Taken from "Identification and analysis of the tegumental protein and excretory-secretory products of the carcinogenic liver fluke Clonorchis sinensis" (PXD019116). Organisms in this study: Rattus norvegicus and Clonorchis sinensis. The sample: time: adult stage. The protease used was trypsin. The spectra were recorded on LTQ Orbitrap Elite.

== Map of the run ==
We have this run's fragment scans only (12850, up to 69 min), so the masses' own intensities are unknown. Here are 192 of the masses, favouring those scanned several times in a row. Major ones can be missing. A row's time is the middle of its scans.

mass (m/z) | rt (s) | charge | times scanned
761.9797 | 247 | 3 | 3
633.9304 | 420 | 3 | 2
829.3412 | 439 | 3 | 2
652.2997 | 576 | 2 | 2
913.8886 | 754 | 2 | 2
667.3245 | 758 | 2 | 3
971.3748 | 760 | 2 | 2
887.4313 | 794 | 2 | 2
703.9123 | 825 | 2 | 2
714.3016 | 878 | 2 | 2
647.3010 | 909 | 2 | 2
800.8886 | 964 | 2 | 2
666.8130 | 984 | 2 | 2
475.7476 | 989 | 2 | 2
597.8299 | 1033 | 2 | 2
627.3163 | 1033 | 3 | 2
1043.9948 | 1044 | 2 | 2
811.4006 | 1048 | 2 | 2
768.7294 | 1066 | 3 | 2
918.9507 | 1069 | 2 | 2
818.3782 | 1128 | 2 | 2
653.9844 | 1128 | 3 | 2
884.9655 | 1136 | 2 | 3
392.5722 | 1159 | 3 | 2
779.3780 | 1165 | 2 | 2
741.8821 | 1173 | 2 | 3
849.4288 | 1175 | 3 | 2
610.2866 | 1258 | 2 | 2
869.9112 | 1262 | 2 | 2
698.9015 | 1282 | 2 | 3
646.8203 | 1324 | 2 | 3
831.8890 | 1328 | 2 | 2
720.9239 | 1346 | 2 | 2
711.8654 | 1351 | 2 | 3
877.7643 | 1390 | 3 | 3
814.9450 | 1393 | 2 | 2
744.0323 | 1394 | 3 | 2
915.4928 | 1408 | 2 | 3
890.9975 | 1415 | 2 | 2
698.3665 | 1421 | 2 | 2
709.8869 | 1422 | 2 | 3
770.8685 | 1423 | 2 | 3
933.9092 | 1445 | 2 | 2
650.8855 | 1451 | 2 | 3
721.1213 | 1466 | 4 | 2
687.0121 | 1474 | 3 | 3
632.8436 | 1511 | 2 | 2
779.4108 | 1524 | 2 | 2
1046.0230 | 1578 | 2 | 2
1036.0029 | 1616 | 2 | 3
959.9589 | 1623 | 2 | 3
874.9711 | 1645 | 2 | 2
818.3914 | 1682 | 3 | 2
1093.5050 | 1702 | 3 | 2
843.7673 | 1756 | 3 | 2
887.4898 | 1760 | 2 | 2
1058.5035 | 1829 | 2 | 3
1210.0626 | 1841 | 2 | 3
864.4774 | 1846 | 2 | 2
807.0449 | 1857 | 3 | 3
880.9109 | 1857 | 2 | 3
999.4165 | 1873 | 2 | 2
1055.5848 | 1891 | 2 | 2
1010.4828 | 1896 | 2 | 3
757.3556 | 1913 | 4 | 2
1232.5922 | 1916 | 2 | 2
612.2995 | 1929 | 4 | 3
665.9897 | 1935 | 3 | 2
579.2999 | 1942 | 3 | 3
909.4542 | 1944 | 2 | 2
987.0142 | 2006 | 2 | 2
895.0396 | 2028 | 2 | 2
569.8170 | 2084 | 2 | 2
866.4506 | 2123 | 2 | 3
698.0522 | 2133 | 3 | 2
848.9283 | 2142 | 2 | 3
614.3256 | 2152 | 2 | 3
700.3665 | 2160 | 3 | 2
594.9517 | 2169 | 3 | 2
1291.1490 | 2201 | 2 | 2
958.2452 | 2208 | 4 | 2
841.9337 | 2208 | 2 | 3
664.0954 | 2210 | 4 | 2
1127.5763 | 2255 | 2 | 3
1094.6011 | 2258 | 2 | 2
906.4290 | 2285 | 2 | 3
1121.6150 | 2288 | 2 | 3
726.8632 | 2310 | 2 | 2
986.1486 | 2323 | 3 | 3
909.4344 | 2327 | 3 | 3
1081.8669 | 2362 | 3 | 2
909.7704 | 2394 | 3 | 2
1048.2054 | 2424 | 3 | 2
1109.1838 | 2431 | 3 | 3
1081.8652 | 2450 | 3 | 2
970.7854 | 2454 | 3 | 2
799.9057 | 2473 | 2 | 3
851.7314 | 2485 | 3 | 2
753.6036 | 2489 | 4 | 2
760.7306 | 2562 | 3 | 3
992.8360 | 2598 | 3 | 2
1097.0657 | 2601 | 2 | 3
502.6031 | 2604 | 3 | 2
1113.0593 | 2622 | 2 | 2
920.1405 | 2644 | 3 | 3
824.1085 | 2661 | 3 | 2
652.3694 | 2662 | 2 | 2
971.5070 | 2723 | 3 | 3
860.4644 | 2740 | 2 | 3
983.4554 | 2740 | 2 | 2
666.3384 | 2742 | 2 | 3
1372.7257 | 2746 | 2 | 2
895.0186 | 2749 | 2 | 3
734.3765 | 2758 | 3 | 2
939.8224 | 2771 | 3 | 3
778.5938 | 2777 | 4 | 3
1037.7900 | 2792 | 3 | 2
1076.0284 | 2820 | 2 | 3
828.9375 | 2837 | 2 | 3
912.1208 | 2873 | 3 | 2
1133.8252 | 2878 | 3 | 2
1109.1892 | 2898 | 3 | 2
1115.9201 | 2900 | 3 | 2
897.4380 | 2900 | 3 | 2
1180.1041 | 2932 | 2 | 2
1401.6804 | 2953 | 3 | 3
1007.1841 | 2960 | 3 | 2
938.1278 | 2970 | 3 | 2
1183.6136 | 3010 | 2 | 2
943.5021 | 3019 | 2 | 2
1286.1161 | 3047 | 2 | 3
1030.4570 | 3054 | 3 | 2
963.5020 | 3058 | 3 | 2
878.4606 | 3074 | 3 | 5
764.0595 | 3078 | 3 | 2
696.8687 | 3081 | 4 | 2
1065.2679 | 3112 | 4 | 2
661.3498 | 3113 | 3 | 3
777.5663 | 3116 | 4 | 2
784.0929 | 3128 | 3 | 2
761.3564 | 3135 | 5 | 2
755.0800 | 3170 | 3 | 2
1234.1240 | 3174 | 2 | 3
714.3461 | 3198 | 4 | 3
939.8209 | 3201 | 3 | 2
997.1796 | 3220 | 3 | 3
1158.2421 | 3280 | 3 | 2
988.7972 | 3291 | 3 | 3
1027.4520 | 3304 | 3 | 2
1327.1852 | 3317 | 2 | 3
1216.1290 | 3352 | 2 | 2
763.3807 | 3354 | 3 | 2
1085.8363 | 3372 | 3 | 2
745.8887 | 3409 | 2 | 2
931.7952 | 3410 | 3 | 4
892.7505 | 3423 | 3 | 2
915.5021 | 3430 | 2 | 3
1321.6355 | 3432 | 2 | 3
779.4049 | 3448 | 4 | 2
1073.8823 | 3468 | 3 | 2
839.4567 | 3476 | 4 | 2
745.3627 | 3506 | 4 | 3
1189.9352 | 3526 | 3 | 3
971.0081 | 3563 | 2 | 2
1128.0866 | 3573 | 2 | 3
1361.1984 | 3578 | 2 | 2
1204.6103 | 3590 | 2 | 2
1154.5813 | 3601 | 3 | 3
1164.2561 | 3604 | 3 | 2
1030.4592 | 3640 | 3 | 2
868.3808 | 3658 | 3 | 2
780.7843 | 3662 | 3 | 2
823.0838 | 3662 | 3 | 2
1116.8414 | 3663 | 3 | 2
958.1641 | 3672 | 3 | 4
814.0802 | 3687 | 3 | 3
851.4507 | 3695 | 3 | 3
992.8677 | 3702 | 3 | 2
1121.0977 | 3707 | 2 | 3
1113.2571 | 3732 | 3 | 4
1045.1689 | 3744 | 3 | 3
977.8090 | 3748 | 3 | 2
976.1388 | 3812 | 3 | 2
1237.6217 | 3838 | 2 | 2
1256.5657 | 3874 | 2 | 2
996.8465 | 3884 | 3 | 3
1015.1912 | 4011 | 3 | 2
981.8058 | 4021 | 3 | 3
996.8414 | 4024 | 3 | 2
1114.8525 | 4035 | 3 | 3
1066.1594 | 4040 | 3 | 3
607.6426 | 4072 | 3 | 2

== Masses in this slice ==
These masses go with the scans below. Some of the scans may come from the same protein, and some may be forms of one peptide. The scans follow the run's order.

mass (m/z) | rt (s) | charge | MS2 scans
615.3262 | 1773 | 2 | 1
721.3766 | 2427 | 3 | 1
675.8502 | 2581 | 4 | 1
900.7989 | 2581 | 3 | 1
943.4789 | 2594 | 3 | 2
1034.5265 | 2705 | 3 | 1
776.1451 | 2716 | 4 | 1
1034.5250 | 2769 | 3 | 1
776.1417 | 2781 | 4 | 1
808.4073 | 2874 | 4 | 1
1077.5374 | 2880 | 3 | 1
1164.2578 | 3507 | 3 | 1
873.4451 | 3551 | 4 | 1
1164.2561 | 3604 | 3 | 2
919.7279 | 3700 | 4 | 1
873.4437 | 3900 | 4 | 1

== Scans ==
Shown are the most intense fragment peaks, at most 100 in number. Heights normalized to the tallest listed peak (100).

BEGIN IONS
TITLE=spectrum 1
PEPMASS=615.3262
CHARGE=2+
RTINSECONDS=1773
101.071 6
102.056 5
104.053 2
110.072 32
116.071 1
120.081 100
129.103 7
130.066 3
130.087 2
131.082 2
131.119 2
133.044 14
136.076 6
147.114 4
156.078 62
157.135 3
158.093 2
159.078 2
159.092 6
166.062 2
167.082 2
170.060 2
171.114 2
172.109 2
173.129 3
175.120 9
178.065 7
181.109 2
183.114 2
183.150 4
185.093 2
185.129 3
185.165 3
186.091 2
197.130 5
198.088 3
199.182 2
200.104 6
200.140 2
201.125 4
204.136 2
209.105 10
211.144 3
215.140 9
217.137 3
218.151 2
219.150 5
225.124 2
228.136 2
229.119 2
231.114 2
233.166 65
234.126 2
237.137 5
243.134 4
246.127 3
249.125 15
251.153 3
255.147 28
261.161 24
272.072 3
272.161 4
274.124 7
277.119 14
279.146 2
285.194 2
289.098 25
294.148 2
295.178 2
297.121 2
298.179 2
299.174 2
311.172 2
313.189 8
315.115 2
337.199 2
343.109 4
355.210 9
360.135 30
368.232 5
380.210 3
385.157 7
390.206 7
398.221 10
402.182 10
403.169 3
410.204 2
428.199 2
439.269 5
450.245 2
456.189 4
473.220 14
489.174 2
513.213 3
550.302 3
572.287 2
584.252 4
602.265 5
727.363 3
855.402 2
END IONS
Fragment annotation:
| m/z | ion |
|---|---|
| 156.078 | y1 |
| 255.147 | y2 |
| 368.232 | y3 |
| 439.269 | y4 |
| 727.363 | y6 |
| 261.161 | b2 |
| 390.206 | b3 |
| 237.137 | y2-H2O |
| 550.302 | y5-NH3 |
| 233.166 | a2 |
| 157.135 | internal AI-CO |
| 172.109 | internal QA-CO |
| 185.129 | internal AI |
| 200.104 | internal QA |
| 215.140 | internal EL-CO |
| 225.124 | internal EL-H2O |
| 243.134 | internal EL |
| 246.127 | internal LC[Carbamidomethyl]-CO |
| 249.125 | internal FE-CO |
| 274.124 | internal LC[Carbamidomethyl] |
| 277.119 | internal FE |
| 289.098 | internal C[Carbamidomethyl]Q |
| 313.189 | internal QAI |
| 360.135 | internal C[Carbamidomethyl]QA |
| 385.157 | internal ELC[Carbamidomethyl]-H2O |
| 402.182 | internal LC[Carbamidomethyl]Q |
| 403.169 | internal ELC[Carbamidomethyl] |
| 473.220 | internal LC[Carbamidomethyl]QA |
| 101.071 | immonium Q |
| 102.056 | immonium E |
| 110.072 | immonium H |
| 120.081 | immonium F |
| 133.044 | immonium C(cam) |
Candidates:
1. LFELC[Carbamidomethyl]QAIVH, high

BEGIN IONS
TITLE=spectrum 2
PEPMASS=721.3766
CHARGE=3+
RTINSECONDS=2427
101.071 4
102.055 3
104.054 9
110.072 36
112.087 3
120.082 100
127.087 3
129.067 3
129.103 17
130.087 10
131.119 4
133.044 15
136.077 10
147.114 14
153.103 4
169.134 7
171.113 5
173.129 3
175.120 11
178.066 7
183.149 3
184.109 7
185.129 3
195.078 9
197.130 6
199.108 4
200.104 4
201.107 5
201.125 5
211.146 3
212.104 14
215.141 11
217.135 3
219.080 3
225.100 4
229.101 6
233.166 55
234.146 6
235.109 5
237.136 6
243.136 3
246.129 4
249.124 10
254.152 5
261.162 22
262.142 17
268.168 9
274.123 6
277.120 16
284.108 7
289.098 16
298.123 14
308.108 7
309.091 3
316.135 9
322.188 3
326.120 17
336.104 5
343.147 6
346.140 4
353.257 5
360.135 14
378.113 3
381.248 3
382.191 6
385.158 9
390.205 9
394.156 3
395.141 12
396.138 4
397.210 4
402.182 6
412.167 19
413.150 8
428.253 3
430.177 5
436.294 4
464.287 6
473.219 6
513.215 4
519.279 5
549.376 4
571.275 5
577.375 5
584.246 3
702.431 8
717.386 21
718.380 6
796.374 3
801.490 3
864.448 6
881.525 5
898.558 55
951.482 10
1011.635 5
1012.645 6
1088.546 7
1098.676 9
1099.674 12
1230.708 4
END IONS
Relative to scan 1, the neutral mass is about 932.47 Da heavier. The peaks in common include that scan's b2 and b3. Shifted by that mass: scan 1's y1 to 1088.546 (y10 here).
Fragment annotation:
| m/z | ion |
|---|---|
| 147.114 | y1 |
| 262.142 | y2 |
| 519.279 | y5 |
| 717.386 | y7 |
| 864.448 | y8 |
| 951.482 | y9 |
| 1088.546 | y10 |
| 261.162 | b2 |
| 390.205 | b3 |
| 129.103 | y1-H2O |
| 130.087 | y1-NH3 |
| 233.166 | a2 |
| 360.135 | internal C[Carbamidomethyl]QA |
| 402.182 | internal LC[Carbamidomethyl]Q |
| 473.219 | internal LC[Carbamidomethyl]QA |
| 571.275 | internal PTGSID |
| 101.071 | immonium Q |
| 102.055 | immonium E |
| 110.072 | immonium H |
| 120.082 | immonium F |
| 133.044 | immonium C(cam) |
Candidates:
1. LFELC[Carbamidomethyl]QAIVHSFPTGSIDK, high

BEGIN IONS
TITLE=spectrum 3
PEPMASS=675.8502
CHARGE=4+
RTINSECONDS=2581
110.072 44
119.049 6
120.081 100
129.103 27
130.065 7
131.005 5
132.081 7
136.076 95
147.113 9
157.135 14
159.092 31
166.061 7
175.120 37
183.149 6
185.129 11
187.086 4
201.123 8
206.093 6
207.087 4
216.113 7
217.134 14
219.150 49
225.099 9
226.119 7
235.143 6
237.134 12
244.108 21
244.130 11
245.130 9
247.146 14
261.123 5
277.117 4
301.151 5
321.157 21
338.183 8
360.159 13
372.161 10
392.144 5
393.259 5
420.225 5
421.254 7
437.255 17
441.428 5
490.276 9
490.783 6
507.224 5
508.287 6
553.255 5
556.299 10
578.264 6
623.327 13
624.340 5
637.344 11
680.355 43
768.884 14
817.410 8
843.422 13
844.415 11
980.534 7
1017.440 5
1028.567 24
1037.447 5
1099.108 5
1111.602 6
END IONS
Fragment annotation:
| m/z | ion |
|---|---|
| 175.120 | y1 |
| 338.183 | y2 |
| 437.255 | y3 |
| 623.327 | y4 |
| 680.355 | y5 |
| 843.422 | y6 |
| 185.129 | b2 |
| 421.254 | b4 |
| 508.287 | b5 |
| 321.157 | y2-NH3 |
| 420.225 | y3-NH3 |
| 490.276 | b5-H2O |
| 637.344 | b6-H2O |
| 157.135 | a2 |
| 393.259 | a4 |
| 201.123 | internal SI |
| 207.087 | internal HS-H2O |
| 216.113 | internal GW-CO |
| 217.134 | internal FP-CO |
| 225.099 | internal HS |
| 237.134 | internal VH |
| 244.108 | internal GW |
| 244.130 | internal DK |
| 245.130 | internal FP |
| 277.117 | internal FE |
| 392.144 | internal FED |
| 110.072 | immonium H |
| 120.081 | immonium F |
| 136.076 | immonium Y |
| 159.092 | immonium W |
Candidates:
1. AIVHSFPTGSIDKFEDIYGWVYR, fairly high

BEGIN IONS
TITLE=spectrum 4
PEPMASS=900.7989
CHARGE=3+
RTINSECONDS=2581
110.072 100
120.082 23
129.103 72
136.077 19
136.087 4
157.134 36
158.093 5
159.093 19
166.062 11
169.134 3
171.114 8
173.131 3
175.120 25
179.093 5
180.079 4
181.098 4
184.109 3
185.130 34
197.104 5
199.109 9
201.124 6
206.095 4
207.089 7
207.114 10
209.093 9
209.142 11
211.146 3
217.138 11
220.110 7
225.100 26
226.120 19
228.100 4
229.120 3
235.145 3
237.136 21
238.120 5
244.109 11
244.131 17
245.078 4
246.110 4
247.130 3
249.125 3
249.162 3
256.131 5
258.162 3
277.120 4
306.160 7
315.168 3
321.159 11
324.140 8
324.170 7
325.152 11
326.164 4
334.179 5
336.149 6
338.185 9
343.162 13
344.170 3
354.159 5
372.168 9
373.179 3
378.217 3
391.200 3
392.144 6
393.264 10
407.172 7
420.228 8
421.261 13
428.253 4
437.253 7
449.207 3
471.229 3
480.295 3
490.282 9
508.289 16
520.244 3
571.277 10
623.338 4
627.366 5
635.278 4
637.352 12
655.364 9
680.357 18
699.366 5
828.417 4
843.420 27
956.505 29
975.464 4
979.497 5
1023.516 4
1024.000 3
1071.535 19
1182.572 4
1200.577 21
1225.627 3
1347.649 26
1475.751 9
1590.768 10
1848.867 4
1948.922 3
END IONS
The same neutral mass as scan 3, at another charge and at about the same time. Shared peaks include scan 3's b4, b5, y1, y2, y3, y4, y5 and y6.
Fragment annotation:
| m/z | ion |
|---|---|
| 175.120 | y1 |
| 338.185 | y2 |
| 437.253 | y3 |
| 623.338 | y4 |
| 680.357 | y5 |
| 843.420 | y6 |
| 956.505 | y7 |
| 1071.535 | y8 |
| 1200.577 | y9 |
| 1347.649 | y10 |
| 1475.751 | y11 |
| 1590.768 | y12 |
| 1023.516 | y17 2+ |
| 185.130 | b2 |
| 421.261 | b4 |
| 508.289 | b5 |
| 655.364 | b6 |
| 1225.627 | b12 |
| 158.093 | y1-NH3 |
| 321.159 | y2-NH3 |
| 420.228 | y3-NH3 |
| 1182.572 | y9-H2O |
| 490.282 | b5-H2O |
| 637.352 | b6-H2O |
| 979.497 | b10-H2O |
| 157.134 | a2 |
| 393.264 | a4 |
| 480.295 | a5 |
| 627.366 | a6 |
| 171.114 | internal PT-CO |
| 173.131 | internal SI-CO |
| 181.098 | internal PT-H2O |
| 197.104 | internal HS-CO |
| 199.109 | internal PT |
| 201.124 | internal SI |
| 207.089 | internal HS-H2O |
| 209.142 | internal VH-CO |
| 225.100 | internal HS |
| 228.100 | internal TGS-H2O |
| 229.120 | internal ID |
| 237.136 | internal VH |
| 238.120 | internal PTG-H2O |
| 244.109 | internal GW |
| 244.131 | internal DK |
| 245.078 | internal ED |
| 246.110 | internal TGS |
| 249.125 | internal FE-CO |
| 256.131 | internal PTG |
| 277.120 | internal FE |
| 306.160 | internal VHS-H2O |
| 324.170 | internal VHS |
| 334.179 | internal IYG |
| 343.162 | internal PTGS |
| 354.159 | internal HSF-H2O |
| 372.168 | internal HSF |
| 391.200 | internal DKF |
| 407.172 | internal YGW |
| 449.207 | internal DIYG |
| 520.244 | internal DKFE |
| 571.277 | internal PTGSID |
| 110.072 | immonium H |
| 120.082 | immonium F |
| 136.077 | immonium Y |
| 159.093 | immonium W |
Candidates:
1. AIVHSFPTGSIDKFEDIYGWVYR, high

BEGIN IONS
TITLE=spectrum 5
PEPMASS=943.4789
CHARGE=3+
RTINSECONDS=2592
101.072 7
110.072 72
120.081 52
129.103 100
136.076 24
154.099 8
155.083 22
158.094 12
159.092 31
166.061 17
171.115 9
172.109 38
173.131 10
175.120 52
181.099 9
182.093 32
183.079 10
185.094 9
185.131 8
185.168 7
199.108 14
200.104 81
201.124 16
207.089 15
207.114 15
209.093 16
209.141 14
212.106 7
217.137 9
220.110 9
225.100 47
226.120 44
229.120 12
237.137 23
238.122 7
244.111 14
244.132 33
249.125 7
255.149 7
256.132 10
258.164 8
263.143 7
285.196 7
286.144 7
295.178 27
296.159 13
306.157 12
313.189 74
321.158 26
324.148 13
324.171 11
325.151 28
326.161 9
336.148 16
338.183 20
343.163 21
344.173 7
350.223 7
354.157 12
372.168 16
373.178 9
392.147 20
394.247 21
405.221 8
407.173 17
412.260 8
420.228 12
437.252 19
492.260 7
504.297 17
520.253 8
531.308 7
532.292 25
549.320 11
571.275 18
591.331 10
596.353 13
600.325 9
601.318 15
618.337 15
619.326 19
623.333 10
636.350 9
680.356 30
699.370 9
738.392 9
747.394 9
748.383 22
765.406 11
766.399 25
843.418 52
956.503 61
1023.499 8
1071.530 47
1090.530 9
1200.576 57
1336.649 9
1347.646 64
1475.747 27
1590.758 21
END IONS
Relative to scan 4, this peptide measures about 128.04 Da heavier. Recurring here: that scan's y6, y7, y8, y9, y10, y11, y12 and y17 2+.
Fragment annotation:
| m/z | ion |
|---|---|
| 175.120 | y1 |
| 338.183 | y2 |
| 437.252 | y3 |
| 623.333 | y4 |
| 680.356 | y5 |
| 843.418 | y6 |
| 956.503 | y7 |
| 1071.530 | y8 |
| 1200.576 | y9 |
| 1347.646 | y10 |
| 1475.747 | y11 |
| 1590.758 | y12 |
| 1023.499 | y17 2+ |
| 200.104 | b2 |
| 313.189 | b3 |
| 412.260 | b4 |
| 549.320 | b5 |
| 636.350 | b6 |
| 158.094 | y1-NH3 |
| 321.158 | y2-NH3 |
| 420.228 | y3-NH3 |
| 182.093 | b2-H2O |
| 183.079 | b2-NH3 |
| 295.178 | b3-H2O |
| 296.159 | b3-NH3 |
| 394.247 | b4-H2O |
| 531.308 | b5-H2O |
| 532.292 | b5-NH3 |
| 618.337 | b6-H2O |
| 619.326 | b6-NH3 |
| 765.406 | b7-H2O |
| 766.399 | b7-NH3 |
| 1336.649 | b13-NH3 |
| 101.072 | a1 |
| 172.109 | a2 |
| 285.196 | a3 |
| 171.115 | internal PT-CO |
| 173.131 | internal SI-CO |
| 181.099 | internal PT-H2O |
| 185.131 | internal AI |
| 199.108 | internal PT |
| 201.124 | internal SI |
| 207.089 | internal HS-H2O |
| 209.141 | internal VH-CO |
| 225.100 | internal HS |
| 229.120 | internal ID |
| 237.137 | internal VH |
| 238.122 | internal PTG-H2O |
| 244.111 | internal GW |
| 244.132 | internal DK |
| 256.132 | internal PTG |
| 263.143 | internal VY |
| 306.157 | internal VHS-H2O |
| 324.171 | internal VHS |
| 343.163 | internal PTGS |
| 350.223 | internal IVH |
| 354.157 | internal HSF-H2O |
| 372.168 | internal HSF |
| 392.147 | internal FED |
| 407.173 | internal YGW |
| 571.275 | internal PTGSID |
| 110.072 | immonium H |
| 120.081 | immonium F |
| 136.076 | immonium Y |
| 159.092 | immonium W |
Candidates:
1. QAIVHSFPTGSIDKFEDIYGWVYR, high

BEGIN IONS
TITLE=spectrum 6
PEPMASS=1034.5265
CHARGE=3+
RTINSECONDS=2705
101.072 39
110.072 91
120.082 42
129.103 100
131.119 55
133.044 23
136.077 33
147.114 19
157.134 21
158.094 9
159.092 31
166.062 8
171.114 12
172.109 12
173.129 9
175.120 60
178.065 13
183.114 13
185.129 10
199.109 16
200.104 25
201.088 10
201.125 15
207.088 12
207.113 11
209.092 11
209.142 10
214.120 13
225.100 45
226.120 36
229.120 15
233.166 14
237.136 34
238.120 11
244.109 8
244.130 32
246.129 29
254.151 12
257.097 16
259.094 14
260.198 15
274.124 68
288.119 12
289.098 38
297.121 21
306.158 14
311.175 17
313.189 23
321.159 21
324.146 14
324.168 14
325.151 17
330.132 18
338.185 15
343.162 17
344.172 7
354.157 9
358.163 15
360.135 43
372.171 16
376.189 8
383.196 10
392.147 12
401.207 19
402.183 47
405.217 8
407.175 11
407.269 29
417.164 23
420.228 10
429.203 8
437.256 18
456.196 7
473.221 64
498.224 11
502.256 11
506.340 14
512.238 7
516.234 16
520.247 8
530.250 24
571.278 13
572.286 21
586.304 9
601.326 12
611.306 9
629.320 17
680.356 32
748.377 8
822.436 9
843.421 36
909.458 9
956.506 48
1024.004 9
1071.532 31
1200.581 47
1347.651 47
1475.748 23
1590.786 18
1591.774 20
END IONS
Relative to scan 5, the neutral mass is about 273.14 Da heavier. Shared peaks include that scan's y5, y6, y7, y8, y9, y10, y11 and y12.
Fragment annotation:
| m/z | ion |
|---|---|
| 175.120 | y1 |
| 338.185 | y2 |
| 437.256 | y3 |
| 680.356 | y5 |
| 843.421 | y6 |
| 956.506 | y7 |
| 1071.532 | y8 |
| 1200.581 | y9 |
| 1347.651 | y10 |
| 1475.748 | y11 |
| 1590.786 | y12 |
| 274.124 | b2 |
| 402.183 | b3 |
| 473.221 | b4 |
| 586.304 | b5 |
| 822.436 | b7 |
| 909.458 | b8 |
| 158.094 | y1-NH3 |
| 321.159 | y2-NH3 |
| 420.228 | y3-NH3 |
| 456.196 | b4-NH3 |
| 246.129 | a2 |
| 306.158 | internal VHS-H2O |
| 313.189 | internal QAI |
| 324.168 | internal VHS |
| 343.162 | internal PTGS |
| 354.157 | internal HSF-H2O |
| 358.163 | internal EDI |
| 360.135 | internal C[Carbamidomethyl]QA |
| 372.171 | internal HSF |
| 392.147 | internal FED |
| 405.217 | internal KFE |
| 407.175 | internal YGW |
| 520.247 | internal DKFE |
| 571.278 | internal PTGSID |
| 101.072 | immonium Q |
| 110.072 | immonium H |
| 120.082 | immonium F |
| 133.044 | immonium C(cam) |
| 136.077 | immonium Y |
| 159.092 | immonium W |
Candidates:
1. LC[Carbamidomethyl]QAIVHSFPTGSIDKFEDIYGWVYR, high

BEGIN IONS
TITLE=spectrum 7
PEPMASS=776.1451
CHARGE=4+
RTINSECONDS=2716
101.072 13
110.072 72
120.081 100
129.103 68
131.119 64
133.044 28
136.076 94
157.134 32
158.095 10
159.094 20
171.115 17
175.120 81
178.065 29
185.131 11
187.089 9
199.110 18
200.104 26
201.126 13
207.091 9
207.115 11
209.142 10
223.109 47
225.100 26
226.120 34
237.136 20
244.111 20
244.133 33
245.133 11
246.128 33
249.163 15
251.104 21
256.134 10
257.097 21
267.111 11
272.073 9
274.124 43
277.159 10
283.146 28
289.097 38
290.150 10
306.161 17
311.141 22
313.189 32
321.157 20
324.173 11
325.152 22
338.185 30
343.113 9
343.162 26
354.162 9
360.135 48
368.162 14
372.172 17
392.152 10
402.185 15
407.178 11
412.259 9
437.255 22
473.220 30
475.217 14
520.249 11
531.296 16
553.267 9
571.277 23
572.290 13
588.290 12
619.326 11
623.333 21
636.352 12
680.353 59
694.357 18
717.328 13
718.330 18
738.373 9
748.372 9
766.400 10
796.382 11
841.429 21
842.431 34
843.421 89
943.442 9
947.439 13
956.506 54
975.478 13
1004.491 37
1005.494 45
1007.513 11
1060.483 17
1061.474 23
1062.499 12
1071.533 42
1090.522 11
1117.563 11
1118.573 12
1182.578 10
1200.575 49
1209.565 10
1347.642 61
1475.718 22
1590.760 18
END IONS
Same neutral mass as scan 6, at another charge and at about the same time. Recurring here: scan 6's y3, y5, y6, y7, y8, y9, y10 and y12.
Fragment annotation:
| m/z | ion |
|---|---|
| 175.120 | y1 |
| 338.185 | y2 |
| 437.255 | y3 |
| 623.333 | y4 |
| 680.353 | y5 |
| 843.421 | y6 |
| 956.506 | y7 |
| 1071.533 | y8 |
| 1200.575 | y9 |
| 1347.642 | y10 |
| 738.373 | y11 2+ |
| 1590.760 | y12 |
| 274.124 | b2 |
| 402.185 | b3 |
| 473.220 | b4 |
| 158.095 | y1-NH3 |
| 321.157 | y2-NH3 |
| 1182.578 | y9-H2O |
| 246.128 | a2 |
| 157.134 | internal AI-CO |
| 171.115 | internal PT-CO |
| 185.131 | internal AI |
| 199.110 | internal PT |
| 200.104 | internal QA |
| 201.126 | internal SI |
| 207.091 | internal HS-H2O |
| 209.142 | internal VH-CO |
| 225.100 | internal HS |
| 237.136 | internal VH |
| 244.111 | internal GW |
| 244.133 | internal DK |
| 289.097 | internal C[Carbamidomethyl]Q |
| 313.189 | internal QAI |
| 343.162 | internal PTGS |
| 360.135 | internal C[Carbamidomethyl]QA |
| 412.259 | internal QAIV |
| 571.277 | internal PTGSID |
| 101.072 | immonium Q |
| 110.072 | immonium H |
| 120.081 | immonium F |
| 133.044 | immonium C(cam) |
| 136.076 | immonium Y |
| 159.094 | immonium W |
Candidates:
1. LC[Carbamidomethyl]QAIVHSFPTGSIDKFEDIYGWVYR, high

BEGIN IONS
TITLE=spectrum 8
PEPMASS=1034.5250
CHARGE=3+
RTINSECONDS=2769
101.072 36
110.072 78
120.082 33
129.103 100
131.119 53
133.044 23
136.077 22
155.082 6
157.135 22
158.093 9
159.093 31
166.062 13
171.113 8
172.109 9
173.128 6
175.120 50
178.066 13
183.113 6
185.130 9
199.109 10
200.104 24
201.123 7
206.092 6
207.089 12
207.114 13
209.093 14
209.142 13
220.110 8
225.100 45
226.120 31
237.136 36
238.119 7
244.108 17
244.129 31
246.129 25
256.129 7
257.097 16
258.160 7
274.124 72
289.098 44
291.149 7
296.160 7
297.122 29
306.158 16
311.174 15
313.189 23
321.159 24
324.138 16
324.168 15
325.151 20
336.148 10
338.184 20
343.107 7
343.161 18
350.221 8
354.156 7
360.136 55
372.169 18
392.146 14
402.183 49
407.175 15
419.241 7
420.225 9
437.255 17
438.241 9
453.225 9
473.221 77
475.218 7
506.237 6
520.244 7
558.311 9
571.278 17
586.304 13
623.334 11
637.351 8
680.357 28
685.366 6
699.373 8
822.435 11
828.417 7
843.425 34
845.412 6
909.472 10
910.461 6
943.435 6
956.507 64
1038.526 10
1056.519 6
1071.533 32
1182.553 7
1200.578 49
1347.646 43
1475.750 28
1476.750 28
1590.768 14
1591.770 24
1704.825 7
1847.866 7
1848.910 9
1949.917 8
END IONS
Same neutral mass as scan 7, in a different charge state. The peaks in common include scan 7's y4, y5, y6, y7, y8, y9, y10 and y12.
Fragment annotation:
| m/z | ion |
|---|---|
| 175.120 | y1 |
| 338.184 | y2 |
| 437.255 | y3 |
| 623.334 | y4 |
| 680.357 | y5 |
| 843.425 | y6 |
| 956.507 | y7 |
| 1071.533 | y8 |
| 1200.578 | y9 |
| 1347.646 | y10 |
| 1475.750 | y11 |
| 1590.768 | y12 |
| 274.124 | b2 |
| 402.183 | b3 |
| 473.221 | b4 |
| 586.304 | b5 |
| 822.435 | b7 |
| 909.472 | b8 |
| 158.093 | y1-NH3 |
| 321.159 | y2-NH3 |
| 419.241 | y3-H2O |
| 420.225 | y3-NH3 |
| 1038.526 | b9-H2O |
| 246.129 | a2 |
| 558.311 | a5 |
| 157.135 | internal AI-CO |
| 171.113 | internal PT-CO |
| 172.109 | internal QA-CO |
| 173.128 | internal SI-CO |
| 183.113 | internal SI-H2O |
| 185.130 | internal AI |
| 199.109 | internal PT |
| 200.104 | internal QA |
| 201.123 | internal SI |
| 207.089 | internal HS-H2O |
| 209.142 | internal VH-CO |
| 225.100 | internal HS |
| 237.136 | internal VH |
| 238.119 | internal PTG-H2O |
| 244.108 | internal GW |
| 244.129 | internal DK |
| 256.129 | internal PTG |
| 289.098 | internal C[Carbamidomethyl]Q |
| 306.158 | internal VHS-H2O |
| 313.189 | internal QAI |
| 324.168 | internal VHS |
| 343.161 | internal PTGS |
| 350.221 | internal IVH |
| 354.156 | internal HSF-H2O |
| 360.136 | internal C[Carbamidomethyl]QA |
| 372.169 | internal HSF |
| 392.146 | internal FED |
| 407.175 | internal YGW |
| 520.244 | internal DKFE |
| 571.278 | internal PTGSID |
| 101.072 | immonium Q |
| 110.072 | immonium H |
| 120.082 | immonium F |
| 133.044 | immonium C(cam) |
| 136.077 | immonium Y |
| 159.093 | immonium W |
| 1476.750 | y11 isotope |
| 1591.770 | y12 isotope |
Candidates:
1. LC[Carbamidomethyl]QAIVHSFPTGSIDKFEDIYGWVYR, high

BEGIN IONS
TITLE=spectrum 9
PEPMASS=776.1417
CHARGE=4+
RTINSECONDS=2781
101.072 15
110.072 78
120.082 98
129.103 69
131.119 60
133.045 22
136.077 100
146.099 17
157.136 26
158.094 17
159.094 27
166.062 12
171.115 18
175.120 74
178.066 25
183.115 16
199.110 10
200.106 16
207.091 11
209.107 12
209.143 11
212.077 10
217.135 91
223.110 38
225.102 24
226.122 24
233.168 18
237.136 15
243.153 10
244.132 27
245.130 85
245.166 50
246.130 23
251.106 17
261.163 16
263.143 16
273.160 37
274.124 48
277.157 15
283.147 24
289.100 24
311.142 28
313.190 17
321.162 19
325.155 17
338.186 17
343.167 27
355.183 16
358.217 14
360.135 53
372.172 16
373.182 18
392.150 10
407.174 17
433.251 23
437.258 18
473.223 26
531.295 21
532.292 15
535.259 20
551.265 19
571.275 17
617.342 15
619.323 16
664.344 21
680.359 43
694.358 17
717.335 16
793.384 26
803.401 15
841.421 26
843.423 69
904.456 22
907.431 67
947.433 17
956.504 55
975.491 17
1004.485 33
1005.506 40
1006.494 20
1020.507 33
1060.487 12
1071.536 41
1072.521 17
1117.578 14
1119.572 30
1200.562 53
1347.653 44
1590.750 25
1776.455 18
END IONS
Same precursor as scan 7. Recurring here: scan 7's y1, y2, y3, y5, y6, y7, y8 and y10.
Fragment annotation:
| m/z | ion |
|---|---|
| 175.120 | y1 |
| 338.186 | y2 |
| 437.258 | y3 |
| 680.359 | y5 |
| 843.423 | y6 |
| 956.504 | y7 |
| 1071.536 | y8 |
| 1347.653 | y10 |
| 274.124 | b2 |
| 473.223 | b4 |
| 158.094 | y1-NH3 |
| 321.162 | y2-NH3 |
| 246.130 | a2 |
| 313.190 | internal QAI |
| 343.167 | internal PTGS |
| 360.135 | internal C[Carbamidomethyl]QA |
| 372.172 | internal HSF |
| 392.150 | internal FED |
| 407.174 | internal YGW |
| 571.275 | internal PTGSID |
| 101.072 | immonium Q |
| 110.072 | immonium H |
| 120.082 | immonium F |
| 133.045 | immonium C(cam) |
| 136.077 | immonium Y |
| 159.094 | immonium W |
Candidates:
1. LC[Carbamidomethyl]QAIVHSFPTGSIDKFEDIYGWVYR, fairly high

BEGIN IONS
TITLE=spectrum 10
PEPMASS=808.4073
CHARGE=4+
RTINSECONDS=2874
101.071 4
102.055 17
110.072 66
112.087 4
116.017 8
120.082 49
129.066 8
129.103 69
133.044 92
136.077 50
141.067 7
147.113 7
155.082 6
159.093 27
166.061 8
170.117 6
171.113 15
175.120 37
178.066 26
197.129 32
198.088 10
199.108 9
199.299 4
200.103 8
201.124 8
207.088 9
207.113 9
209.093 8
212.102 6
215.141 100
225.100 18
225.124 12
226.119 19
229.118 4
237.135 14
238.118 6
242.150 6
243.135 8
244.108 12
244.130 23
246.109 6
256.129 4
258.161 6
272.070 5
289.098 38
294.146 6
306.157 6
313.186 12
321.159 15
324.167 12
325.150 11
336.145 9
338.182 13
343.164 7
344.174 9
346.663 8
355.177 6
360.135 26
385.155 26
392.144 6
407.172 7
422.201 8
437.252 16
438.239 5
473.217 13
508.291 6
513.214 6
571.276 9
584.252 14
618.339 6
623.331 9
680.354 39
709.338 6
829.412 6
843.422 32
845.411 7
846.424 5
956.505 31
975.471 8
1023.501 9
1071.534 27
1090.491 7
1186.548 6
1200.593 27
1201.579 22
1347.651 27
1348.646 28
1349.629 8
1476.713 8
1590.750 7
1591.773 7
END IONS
Against scan 6, this peptide measures about 129.04 Da heavier. Recurring here: that scan's y1, y2, y3, y5, y6, y7, y8 and y10.
Fragment annotation:
| m/z | ion |
|---|---|
| 175.120 | y1 |
| 338.182 | y2 |
| 437.252 | y3 |
| 623.331 | y4 |
| 680.354 | y5 |
| 843.422 | y6 |
| 956.505 | y7 |
| 1071.534 | y8 |
| 1347.651 | y10 |
| 1590.750 | y12 |
| 1023.501 | y17 2+ |
| 243.135 | b2 |
| 321.159 | y2-NH3 |
| 225.124 | b2-H2O |
| 385.155 | b3-H2O |
| 513.214 | b4-H2O |
| 584.252 | b5-H2O |
| 102.055 | a1 |
| 215.141 | a2 |
| 171.113 | internal PT-CO |
| 199.108 | internal PT |
| 200.103 | internal QA |
| 201.124 | internal SI |
| 207.088 | internal HS-H2O |
| 225.100 | internal HS |
| 229.118 | internal ID |
| 237.135 | internal VH |
| 238.118 | internal PTG-H2O |
| 244.108 | internal GW |
| 244.130 | internal DK |
| 246.109 | internal TGS |
| 256.129 | internal PTG |
| 289.098 | internal C[Carbamidomethyl]Q |
| 306.157 | internal VHS-H2O |
| 313.186 | internal QAI |
| 324.167 | internal VHS |
| 343.164 | internal PTGS |
| 360.135 | internal C[Carbamidomethyl]QA |
| 392.144 | internal FED |
| 407.172 | internal YGW |
| 473.217 | internal LC[Carbamidomethyl]QA |
| 571.276 | internal PTGSID |
| 101.071 | immonium Q |
| 110.072 | immonium H |
| 112.087 | immonium R-NH3 |
| 120.082 | immonium F |
| 133.044 | immonium C(cam) |
| 136.077 | immonium Y |
| 159.093 | immonium W |
| 1348.646 | y10 isotope |
Candidates:
1. ELC[Carbamidomethyl]QAIVHSFPTGSIDKFEDIYGWVYR, fairly high

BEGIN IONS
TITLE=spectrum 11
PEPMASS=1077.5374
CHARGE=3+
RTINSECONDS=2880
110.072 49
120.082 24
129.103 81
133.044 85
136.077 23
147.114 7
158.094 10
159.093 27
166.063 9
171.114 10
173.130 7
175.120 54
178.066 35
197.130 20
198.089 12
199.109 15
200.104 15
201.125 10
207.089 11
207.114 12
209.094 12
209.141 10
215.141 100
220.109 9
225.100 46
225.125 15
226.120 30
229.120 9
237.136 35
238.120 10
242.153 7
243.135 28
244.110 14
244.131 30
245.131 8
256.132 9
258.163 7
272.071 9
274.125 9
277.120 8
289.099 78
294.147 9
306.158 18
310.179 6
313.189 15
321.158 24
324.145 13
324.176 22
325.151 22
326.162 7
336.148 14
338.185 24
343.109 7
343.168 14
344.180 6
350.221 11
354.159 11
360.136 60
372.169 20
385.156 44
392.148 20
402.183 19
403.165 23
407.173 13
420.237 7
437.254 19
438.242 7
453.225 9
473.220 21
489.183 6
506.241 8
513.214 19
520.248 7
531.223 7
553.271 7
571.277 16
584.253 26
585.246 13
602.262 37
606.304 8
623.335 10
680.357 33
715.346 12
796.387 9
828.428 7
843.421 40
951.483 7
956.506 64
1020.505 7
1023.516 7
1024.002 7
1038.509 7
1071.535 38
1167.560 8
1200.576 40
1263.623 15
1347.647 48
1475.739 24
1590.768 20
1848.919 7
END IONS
Same neutral mass as scan 10, at another charge and at about the same time. Recurring here: that scan's y4, y5, y6, y7, y8, y10, y12 and y17 2+.
Fragment annotation:
| m/z | ion |
|---|---|
| 175.120 | y1 |
| 338.185 | y2 |
| 437.254 | y3 |
| 623.335 | y4 |
| 680.357 | y5 |
| 843.421 | y6 |
| 956.506 | y7 |
| 1071.535 | y8 |
| 1200.576 | y9 |
| 1347.647 | y10 |
| 1475.739 | y11 |
| 1590.768 | y12 |
| 1023.516 | y17 2+ |
| 243.135 | b2 |
| 403.165 | b3 |
| 531.223 | b4 |
| 602.262 | b5 |
| 715.346 | b6 |
| 951.483 | b8 |
| 1038.509 | b9 |
| 158.094 | y1-NH3 |
| 321.158 | y2-NH3 |
| 606.304 | y4-NH3 |
| 225.125 | b2-H2O |
| 385.156 | b3-H2O |
| 513.214 | b4-H2O |
| 584.253 | b5-H2O |
| 1020.505 | b9-H2O |
| 1167.560 | b10-H2O |
| 215.141 | a2 |
| 171.114 | internal PT-CO |
| 173.130 | internal SI-CO |
| 199.109 | internal PT |
| 200.104 | internal QA |
| 201.125 | internal SI |
| 207.089 | internal HS-H2O |
| 209.141 | internal VH-CO |
| 225.100 | internal HS |
| 229.120 | internal ID |
| 237.136 | internal VH |
| 238.120 | internal PTG-H2O |
| 244.110 | internal GW |
| 244.131 | internal DK |
| 245.131 | internal FP |
| 256.132 | internal PTG |
| 274.125 | internal LC[Carbamidomethyl] |
| 277.120 | internal FE |
| 289.099 | internal C[Carbamidomethyl]Q |
| 313.189 | internal QAI |
| 350.221 | internal IVH |
| 354.159 | internal HSF-H2O |
| 360.136 | internal C[Carbamidomethyl]QA |
| 372.169 | internal HSF |
| 392.148 | internal FED |
| 402.183 | internal LC[Carbamidomethyl]Q |
| 407.173 | internal YGW |
| 473.220 | internal LC[Carbamidomethyl]QA |
| 506.241 | internal YGWV |
| 520.248 | internal DKFE |
| 571.277 | internal PTGSID |
| 110.072 | immonium H |
| 120.082 | immonium F |
| 133.044 | immonium C(cam) |
| 136.077 | immonium Y |
| 159.093 | immonium W |
Candidates:
1. ELC[Carbamidomethyl]QAIVHSFPTGSIDKFEDIYGWVYR, high

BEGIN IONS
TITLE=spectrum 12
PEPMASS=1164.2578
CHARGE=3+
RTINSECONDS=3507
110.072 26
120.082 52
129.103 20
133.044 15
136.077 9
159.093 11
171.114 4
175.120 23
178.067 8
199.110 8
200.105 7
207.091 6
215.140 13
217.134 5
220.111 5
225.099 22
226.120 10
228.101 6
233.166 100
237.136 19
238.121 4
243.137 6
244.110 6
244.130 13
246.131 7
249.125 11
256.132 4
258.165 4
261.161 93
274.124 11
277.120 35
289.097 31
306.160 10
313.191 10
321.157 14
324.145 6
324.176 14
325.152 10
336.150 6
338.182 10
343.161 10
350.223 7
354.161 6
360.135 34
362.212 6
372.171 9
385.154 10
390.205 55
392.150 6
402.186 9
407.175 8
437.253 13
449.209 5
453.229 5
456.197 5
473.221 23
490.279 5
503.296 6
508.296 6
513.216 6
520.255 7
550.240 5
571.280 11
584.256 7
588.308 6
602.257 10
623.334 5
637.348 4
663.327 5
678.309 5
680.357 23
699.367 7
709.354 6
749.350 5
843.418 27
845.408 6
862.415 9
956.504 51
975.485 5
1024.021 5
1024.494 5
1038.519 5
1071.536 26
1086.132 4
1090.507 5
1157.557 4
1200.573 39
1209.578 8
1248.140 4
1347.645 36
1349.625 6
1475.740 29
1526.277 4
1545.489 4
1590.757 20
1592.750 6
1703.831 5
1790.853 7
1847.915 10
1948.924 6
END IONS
Compared with scan 10, this peptide measures about 260.15 Da heavier. Recurring here: scan 10's y3, y4, y5, y6, y7, y8, y10 and y12. Moved by the same mass: scan 10's b2 to 503.296 (b4 here).
Fragment annotation:
| m/z | ion |
|---|---|
| 175.120 | y1 |
| 338.182 | y2 |
| 437.253 | y3 |
| 623.334 | y4 |
| 680.357 | y5 |
| 843.418 | y6 |
| 956.504 | y7 |
| 1071.536 | y8 |
| 1200.573 | y9 |
| 1347.645 | y10 |
| 1475.740 | y11 |
| 1590.757 | y12 |
| 1703.831 | y13 |
| 1847.915 | y15 |
| 1948.924 | y16 |
| 261.161 | b2 |
| 390.205 | b3 |
| 503.296 | b4 |
| 663.327 | b5 |
| 862.415 | b7 |
| 321.157 | y2-NH3 |
| 233.166 | a2 |
| 362.212 | a3 |
| 171.114 | internal PT-CO |
| 199.110 | internal PT |
| 200.105 | internal QA |
| 207.091 | internal HS-H2O |
| 215.140 | internal EL-CO |
| 225.099 | internal HS |
| 237.136 | internal VH |
| 238.121 | internal PTG-H2O |
| 243.137 | internal EL |
| 244.110 | internal GW |
| 244.130 | internal DK |
| 249.125 | internal FE-CO |
| 256.132 | internal PTG |
| 274.124 | internal LC[Carbamidomethyl] |
| 277.120 | internal FE |
| 289.097 | internal C[Carbamidomethyl]Q |
| 313.191 | internal QAI |
| 343.161 | internal PTGS |
| 350.223 | internal IVH |
| 354.161 | internal HSF-H2O |
| 360.135 | internal C[Carbamidomethyl]QA |
| 372.171 | internal HSF |
| 392.150 | internal FED |
| 402.186 | internal LC[Carbamidomethyl]Q |
| 407.175 | internal YGW |
| 449.209 | internal DIYG |
| 473.221 | internal LC[Carbamidomethyl]QA |
| 520.255 | internal IYGW |
| 110.072 | immonium H |
| 120.082 | immonium F |
| 133.044 | immonium C(cam) |
| 136.077 | immonium Y |
| 159.093 | immonium W |
Candidates:
1. LFELC[Carbamidomethyl]QAIVHSFPTGSIDKFEDIYGWVYR, high

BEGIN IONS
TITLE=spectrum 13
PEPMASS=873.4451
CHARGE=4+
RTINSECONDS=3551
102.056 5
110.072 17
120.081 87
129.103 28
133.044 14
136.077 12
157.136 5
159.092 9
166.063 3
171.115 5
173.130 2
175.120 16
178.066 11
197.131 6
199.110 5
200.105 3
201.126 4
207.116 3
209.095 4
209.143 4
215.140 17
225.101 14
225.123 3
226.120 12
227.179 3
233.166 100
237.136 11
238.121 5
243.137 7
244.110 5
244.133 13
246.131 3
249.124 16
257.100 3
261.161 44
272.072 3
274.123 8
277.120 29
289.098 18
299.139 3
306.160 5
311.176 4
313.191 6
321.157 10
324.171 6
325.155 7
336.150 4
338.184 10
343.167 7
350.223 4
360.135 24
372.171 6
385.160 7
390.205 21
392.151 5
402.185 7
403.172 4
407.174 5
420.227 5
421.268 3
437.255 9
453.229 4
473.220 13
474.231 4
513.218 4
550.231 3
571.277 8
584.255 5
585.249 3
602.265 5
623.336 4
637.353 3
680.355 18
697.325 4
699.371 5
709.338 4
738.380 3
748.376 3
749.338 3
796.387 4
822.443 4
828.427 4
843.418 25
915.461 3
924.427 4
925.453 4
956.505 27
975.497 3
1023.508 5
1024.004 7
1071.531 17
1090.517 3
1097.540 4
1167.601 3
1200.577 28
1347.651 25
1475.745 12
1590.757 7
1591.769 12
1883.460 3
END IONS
The same neutral mass as scan 12, at another charge. Shared peaks include scan 12's y5, y6, y7, y8, y9, y10, y11 and y12.
Fragment annotation:
| m/z | ion |
|---|---|
| 175.120 | y1 |
| 338.184 | y2 |
| 437.255 | y3 |
| 623.336 | y4 |
| 680.355 | y5 |
| 843.418 | y6 |
| 956.505 | y7 |
| 1071.531 | y8 |
| 1200.577 | y9 |
| 1347.651 | y10 |
| 1475.745 | y11 |
| 738.380 | y11 2+ |
| 1590.757 | y12 |
| 1023.508 | y17 2+ |
| 261.161 | b2 |
| 390.205 | b3 |
| 975.497 | b8 |
| 321.157 | y2-NH3 |
| 420.227 | y3-NH3 |
| 915.461 | y15-H2O 2+ |
| 233.166 | a2 |
| 171.115 | internal PT-CO |
| 173.130 | internal SI-CO |
| 199.110 | internal PT |
| 200.105 | internal QA |
| 201.126 | internal SI |
| 209.143 | internal VH-CO |
| 215.140 | internal EL-CO |
| 225.101 | internal HS |
| 225.123 | internal EL-H2O |
| 237.136 | internal VH |
| 243.137 | internal EL |
| 244.110 | internal GW |
| 244.133 | internal DK |
| 249.124 | internal FE-CO |
| 274.123 | internal LC[Carbamidomethyl] |
| 277.120 | internal FE |
| 289.098 | internal C[Carbamidomethyl]Q |
| 306.160 | internal VHS-H2O |
| 313.191 | internal QAI |
| 324.171 | internal VHS |
| 350.223 | internal IVH |
| 360.135 | internal C[Carbamidomethyl]QA |
| 372.171 | internal HSF |
| 392.151 | internal FED |
| 402.185 | internal LC[Carbamidomethyl]Q |
| 407.174 | internal YGW |
| 473.220 | internal LC[Carbamidomethyl]QA |
| 571.277 | internal PTGSID |
| 102.056 | immonium E |
| 110.072 | immonium H |
| 120.081 | immonium F |
| 133.044 | immonium C(cam) |
| 136.077 | immonium Y |
| 159.092 | immonium W |
| 1024.004 | y17 2+ isotope |
| 1591.769 | y12 isotope |
Candidates:
1. LFELC[Carbamidomethyl]QAIVHSFPTGSIDKFEDIYGWVYR, high

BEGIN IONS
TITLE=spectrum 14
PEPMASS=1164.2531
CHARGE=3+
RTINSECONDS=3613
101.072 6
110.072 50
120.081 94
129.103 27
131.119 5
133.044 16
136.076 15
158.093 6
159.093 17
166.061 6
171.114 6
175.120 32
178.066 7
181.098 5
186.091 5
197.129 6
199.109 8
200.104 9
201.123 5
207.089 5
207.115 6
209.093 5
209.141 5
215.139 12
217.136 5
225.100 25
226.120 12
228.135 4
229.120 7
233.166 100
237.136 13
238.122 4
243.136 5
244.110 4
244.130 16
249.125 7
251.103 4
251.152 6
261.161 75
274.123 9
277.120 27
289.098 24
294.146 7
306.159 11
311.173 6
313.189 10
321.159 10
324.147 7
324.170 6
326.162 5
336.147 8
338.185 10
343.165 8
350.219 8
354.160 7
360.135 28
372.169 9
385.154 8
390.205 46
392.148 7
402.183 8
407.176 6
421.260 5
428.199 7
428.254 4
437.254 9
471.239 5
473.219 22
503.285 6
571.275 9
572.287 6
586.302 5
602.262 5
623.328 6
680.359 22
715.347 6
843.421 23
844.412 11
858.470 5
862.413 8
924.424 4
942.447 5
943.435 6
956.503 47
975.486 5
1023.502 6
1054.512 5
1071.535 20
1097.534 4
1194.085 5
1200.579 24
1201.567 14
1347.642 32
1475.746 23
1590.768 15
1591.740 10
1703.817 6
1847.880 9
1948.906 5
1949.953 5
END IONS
The same neutral mass as scan 13, in a different charge state. Recurring here: scan 13's y6, y7, y8, y9, y10, y11, y12 and y17 2+.
Fragment annotation:
| m/z | ion |
|---|---|
| 175.120 | y1 |
| 338.185 | y2 |
| 437.254 | y3 |
| 623.328 | y4 |
| 680.359 | y5 |
| 843.421 | y6 |
| 956.503 | y7 |
| 1071.535 | y8 |
| 1200.579 | y9 |
| 1347.642 | y10 |
| 1475.746 | y11 |
| 1590.768 | y12 |
| 1847.880 | y15 |
| 1023.502 | y17 2+ |
| 261.161 | b2 |
| 390.205 | b3 |
| 503.285 | b4 |
| 862.413 | b7 |
| 975.486 | b8 |
| 158.093 | y1-NH3 |
| 321.159 | y2-NH3 |
| 1054.512 | y8-NH3 |
| 844.412 | b7-H2O |
| 233.166 | a2 |
| 171.114 | internal PT-CO |
| 181.098 | internal PT-H2O |
| 199.109 | internal PT |
| 200.104 | internal QA |
| 201.123 | internal SI |
| 207.089 | internal HS-H2O |
| 209.141 | internal VH-CO |
| 215.139 | internal EL-CO |
| 225.100 | internal HS |
| 229.120 | internal ID |
| 237.136 | internal VH |
| 243.136 | internal EL |
| 244.110 | internal GW |
| 244.130 | internal DK |
| 249.125 | internal FE-CO |
| 274.123 | internal LC[Carbamidomethyl] |
| 277.120 | internal FE |
| 289.098 | internal C[Carbamidomethyl]Q |
| 306.159 | internal VHS-H2O |
| 313.189 | internal QAI |
| 324.170 | internal VHS |
| 343.165 | internal PTGS |
| 350.219 | internal IVH |
| 354.160 | internal HSF-H2O |
| 360.135 | internal C[Carbamidomethyl]QA |
| 372.169 | internal HSF |
| 392.148 | internal FED |
| 402.183 | internal LC[Carbamidomethyl]Q |
| 407.176 | internal YGW |
| 421.260 | internal AIVH |
| 471.239 | internal VHSF |
| 473.219 | internal LC[Carbamidomethyl]QA |
| 571.275 | internal PTGSID |
| 101.072 | immonium Q |
| 110.072 | immonium H |
| 120.081 | immonium F |
| 133.044 | immonium C(cam) |
| 136.076 | immonium Y |
| 159.093 | immonium W |
Candidates:
1. LFELC[Carbamidomethyl]QAIVHSFPTGSIDKFEDIYGWVYR, high

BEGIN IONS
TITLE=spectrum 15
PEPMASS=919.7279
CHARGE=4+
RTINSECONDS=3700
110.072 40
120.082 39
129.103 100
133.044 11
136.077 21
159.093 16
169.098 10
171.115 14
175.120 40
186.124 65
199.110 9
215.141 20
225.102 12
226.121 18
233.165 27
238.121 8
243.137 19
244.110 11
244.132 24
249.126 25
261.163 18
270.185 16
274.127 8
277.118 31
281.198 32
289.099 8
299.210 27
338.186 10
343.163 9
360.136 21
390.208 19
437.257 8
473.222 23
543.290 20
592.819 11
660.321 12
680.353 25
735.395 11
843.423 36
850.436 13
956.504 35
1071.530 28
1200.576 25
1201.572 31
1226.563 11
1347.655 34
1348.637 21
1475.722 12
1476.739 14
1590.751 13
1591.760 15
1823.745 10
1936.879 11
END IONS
Relative to scan 12, the neutral mass is about 185.13 Da heavier. The peaks in common include that scan's y5, y6, y7, y8, y9, y10, y11 and y12.
Fragment annotation:
| m/z | ion |
|---|---|
| 175.120 | y1 |
| 338.186 | y2 |
| 437.257 | y3 |
| 680.353 | y5 |
| 843.423 | y6 |
| 956.504 | y7 |
| 1071.530 | y8 |
| 1200.576 | y9 |
| 1347.655 | y10 |
| 1475.722 | y11 |
| 1590.751 | y12 |
| 186.124 | b2 |
| 299.210 | b3 |
| 169.098 | b2-NH3 |
| 281.198 | b3-H2O |
| 171.115 | internal PT-CO |
| 199.110 | internal PT |
| 215.141 | internal EL-CO |
| 225.102 | internal HS |
| 233.165 | internal LF-CO |
| 243.137 | internal EL |
| 244.110 | internal GW |
| 244.132 | internal DK |
| 249.126 | internal FE-CO |
| 261.163 | internal LF |
| 277.118 | internal FE |
| 289.099 | internal C[Carbamidomethyl]Q |
| 343.163 | internal PTGS |
| 360.136 | internal C[Carbamidomethyl]QA |
| 390.208 | internal LFE |
| 473.222 | internal LC[Carbamidomethyl]QA |
| 110.072 | immonium H |
| 120.082 | immonium F |
| 133.044 | immonium C(cam) |
| 136.077 | immonium Y |
| 159.093 | immonium W |
| 1201.572 | y9 isotope |
| 1476.739 | y11 isotope |
| 1591.760 | y12 isotope |
Candidates:
1. GKLFELC[Carbamidomethyl]QAIVHSFPTGSIDKFEDIYGWVYR, fairly high

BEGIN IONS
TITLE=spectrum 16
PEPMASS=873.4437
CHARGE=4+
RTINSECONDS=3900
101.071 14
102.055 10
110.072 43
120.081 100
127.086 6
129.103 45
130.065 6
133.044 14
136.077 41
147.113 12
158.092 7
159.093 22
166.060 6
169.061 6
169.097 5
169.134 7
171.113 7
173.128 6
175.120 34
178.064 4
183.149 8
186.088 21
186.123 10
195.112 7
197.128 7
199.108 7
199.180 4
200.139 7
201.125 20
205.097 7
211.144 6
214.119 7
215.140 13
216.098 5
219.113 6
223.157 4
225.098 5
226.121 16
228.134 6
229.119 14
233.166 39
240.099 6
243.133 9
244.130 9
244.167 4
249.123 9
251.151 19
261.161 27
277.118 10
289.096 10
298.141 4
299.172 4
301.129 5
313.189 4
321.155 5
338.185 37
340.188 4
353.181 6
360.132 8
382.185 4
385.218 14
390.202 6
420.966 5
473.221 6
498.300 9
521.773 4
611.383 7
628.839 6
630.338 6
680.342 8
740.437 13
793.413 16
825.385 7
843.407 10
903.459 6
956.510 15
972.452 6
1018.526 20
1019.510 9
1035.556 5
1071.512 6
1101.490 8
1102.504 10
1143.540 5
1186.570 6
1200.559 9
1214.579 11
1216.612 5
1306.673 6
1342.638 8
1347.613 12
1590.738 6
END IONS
Same precursor as scan 13, but 6 min later. The peaks in common include that scan's y1, y2, y5, y6, y7, y8, y9 and y12.
Fragment annotation:
| m/z | ion |
|---|---|
| 175.120 | y1 |
| 338.185 | y2 |
| 680.342 | y5 |
| 843.407 | y6 |
| 956.510 | y7 |
| 1071.512 | y8 |
| 1200.559 | y9 |
| 1347.613 | y10 |
| 1590.738 | y12 |
| 261.161 | b2 |
| 390.202 | b3 |
| 158.092 | y1-NH3 |
| 321.155 | y2-NH3 |
| 233.166 | a2 |
| 360.132 | internal C[Carbamidomethyl]QA |
| 101.071 | immonium Q |
| 102.055 | immonium E |
| 110.072 | immonium H |
| 120.081 | immonium F |
| 136.077 | immonium Y |
| 159.093 | immonium W |
Candidates:
1. LFELC[Carbamidomethyl]QAIVHSFPTGSIDKFEDIYGWVYR, fairly high

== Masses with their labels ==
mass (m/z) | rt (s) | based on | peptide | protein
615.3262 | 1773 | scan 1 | LFELC[Carbamidomethyl]QAIVH | Dye-decolorizing peroxidase YfeX (A0A419PJB7)
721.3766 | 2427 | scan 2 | LFELC[Carbamidomethyl]QAIVHSFPTGSIDK | Dye-decolorizing peroxidase YfeX (A0A419PJB7)
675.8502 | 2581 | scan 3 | AIVHSFPTGSIDKFEDIYGWVYR | Dye-decolorizing peroxidase YfeX (A0A419PJB7)
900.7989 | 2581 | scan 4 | AIVHSFPTGSIDKFEDIYGWVYR | Dye-decolorizing peroxidase YfeX (A0A419PJB7)
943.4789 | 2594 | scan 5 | QAIVHSFPTGSIDKFEDIYGWVYR | Dye-decolorizing peroxidase YfeX (A0A419PJB7)
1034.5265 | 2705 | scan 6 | LC[Carbamidomethyl]QAIVHSFPTGSIDKFEDIYGWVYR | Dye-decolorizing peroxidase YfeX (A0A419PJB7)
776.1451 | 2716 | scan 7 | LC[Carbamidomethyl]QAIVHSFPTGSIDKFEDIYGWVYR | Dye-decolorizing peroxidase YfeX (A0A419PJB7)
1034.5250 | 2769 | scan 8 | LC[Carbamidomethyl]QAIVHSFPTGSIDKFEDIYGWVYR | Dye-decolorizing peroxidase YfeX (A0A419PJB7)
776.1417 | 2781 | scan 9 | LC[Carbamidomethyl]QAIVHSFPTGSIDKFEDIYGWVYR | Dye-decolorizing peroxidase YfeX (A0A419PJB7)
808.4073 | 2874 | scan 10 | ELC[Carbamidomethyl]QAIVHSFPTGSIDKFEDIYGWVYR | Dye-decolorizing peroxidase YfeX (A0A419PJB7)
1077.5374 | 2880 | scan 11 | ELC[Carbamidomethyl]QAIVHSFPTGSIDKFEDIYGWVYR | Dye-decolorizing peroxidase YfeX (A0A419PJB7)
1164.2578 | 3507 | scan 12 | LFELC[Carbamidomethyl]QAIVHSFPTGSIDKFEDIYGWVYR | Dye-decolorizing peroxidase YfeX (A0A419PJB7)
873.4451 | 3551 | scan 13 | LFELC[Carbamidomethyl]QAIVHSFPTGSIDKFEDIYGWVYR | Dye-decolorizing peroxidase YfeX (A0A419PJB7)
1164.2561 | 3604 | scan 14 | LFELC[Carbamidomethyl]QAIVHSFPTGSIDKFEDIYGWVYR | Dye-decolorizing peroxidase YfeX (A0A419PJB7)
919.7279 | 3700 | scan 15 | GKLFELC[Carbamidomethyl]QAIVHSFPTGSIDKFEDIYGWVYR | Dye-decolorizing peroxidase YfeX (A0A419PJB7)
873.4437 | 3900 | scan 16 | LFELC[Carbamidomethyl]QAIVHSFPTGSIDKFEDIYGWVYR | Dye-decolorizing peroxidase YfeX (A0A419PJB7)

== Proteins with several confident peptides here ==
- Scans 1, 2, 3, 4, 5, 6, 7, 8, 9, 10, 11, 12, 13, 14, 15 and 16: 8 peptides of Dye-decolorizing peroxidase YfeX (CSKR_106515, A0A419PJB7). These scans cover residues 296-326 of its 504 residues.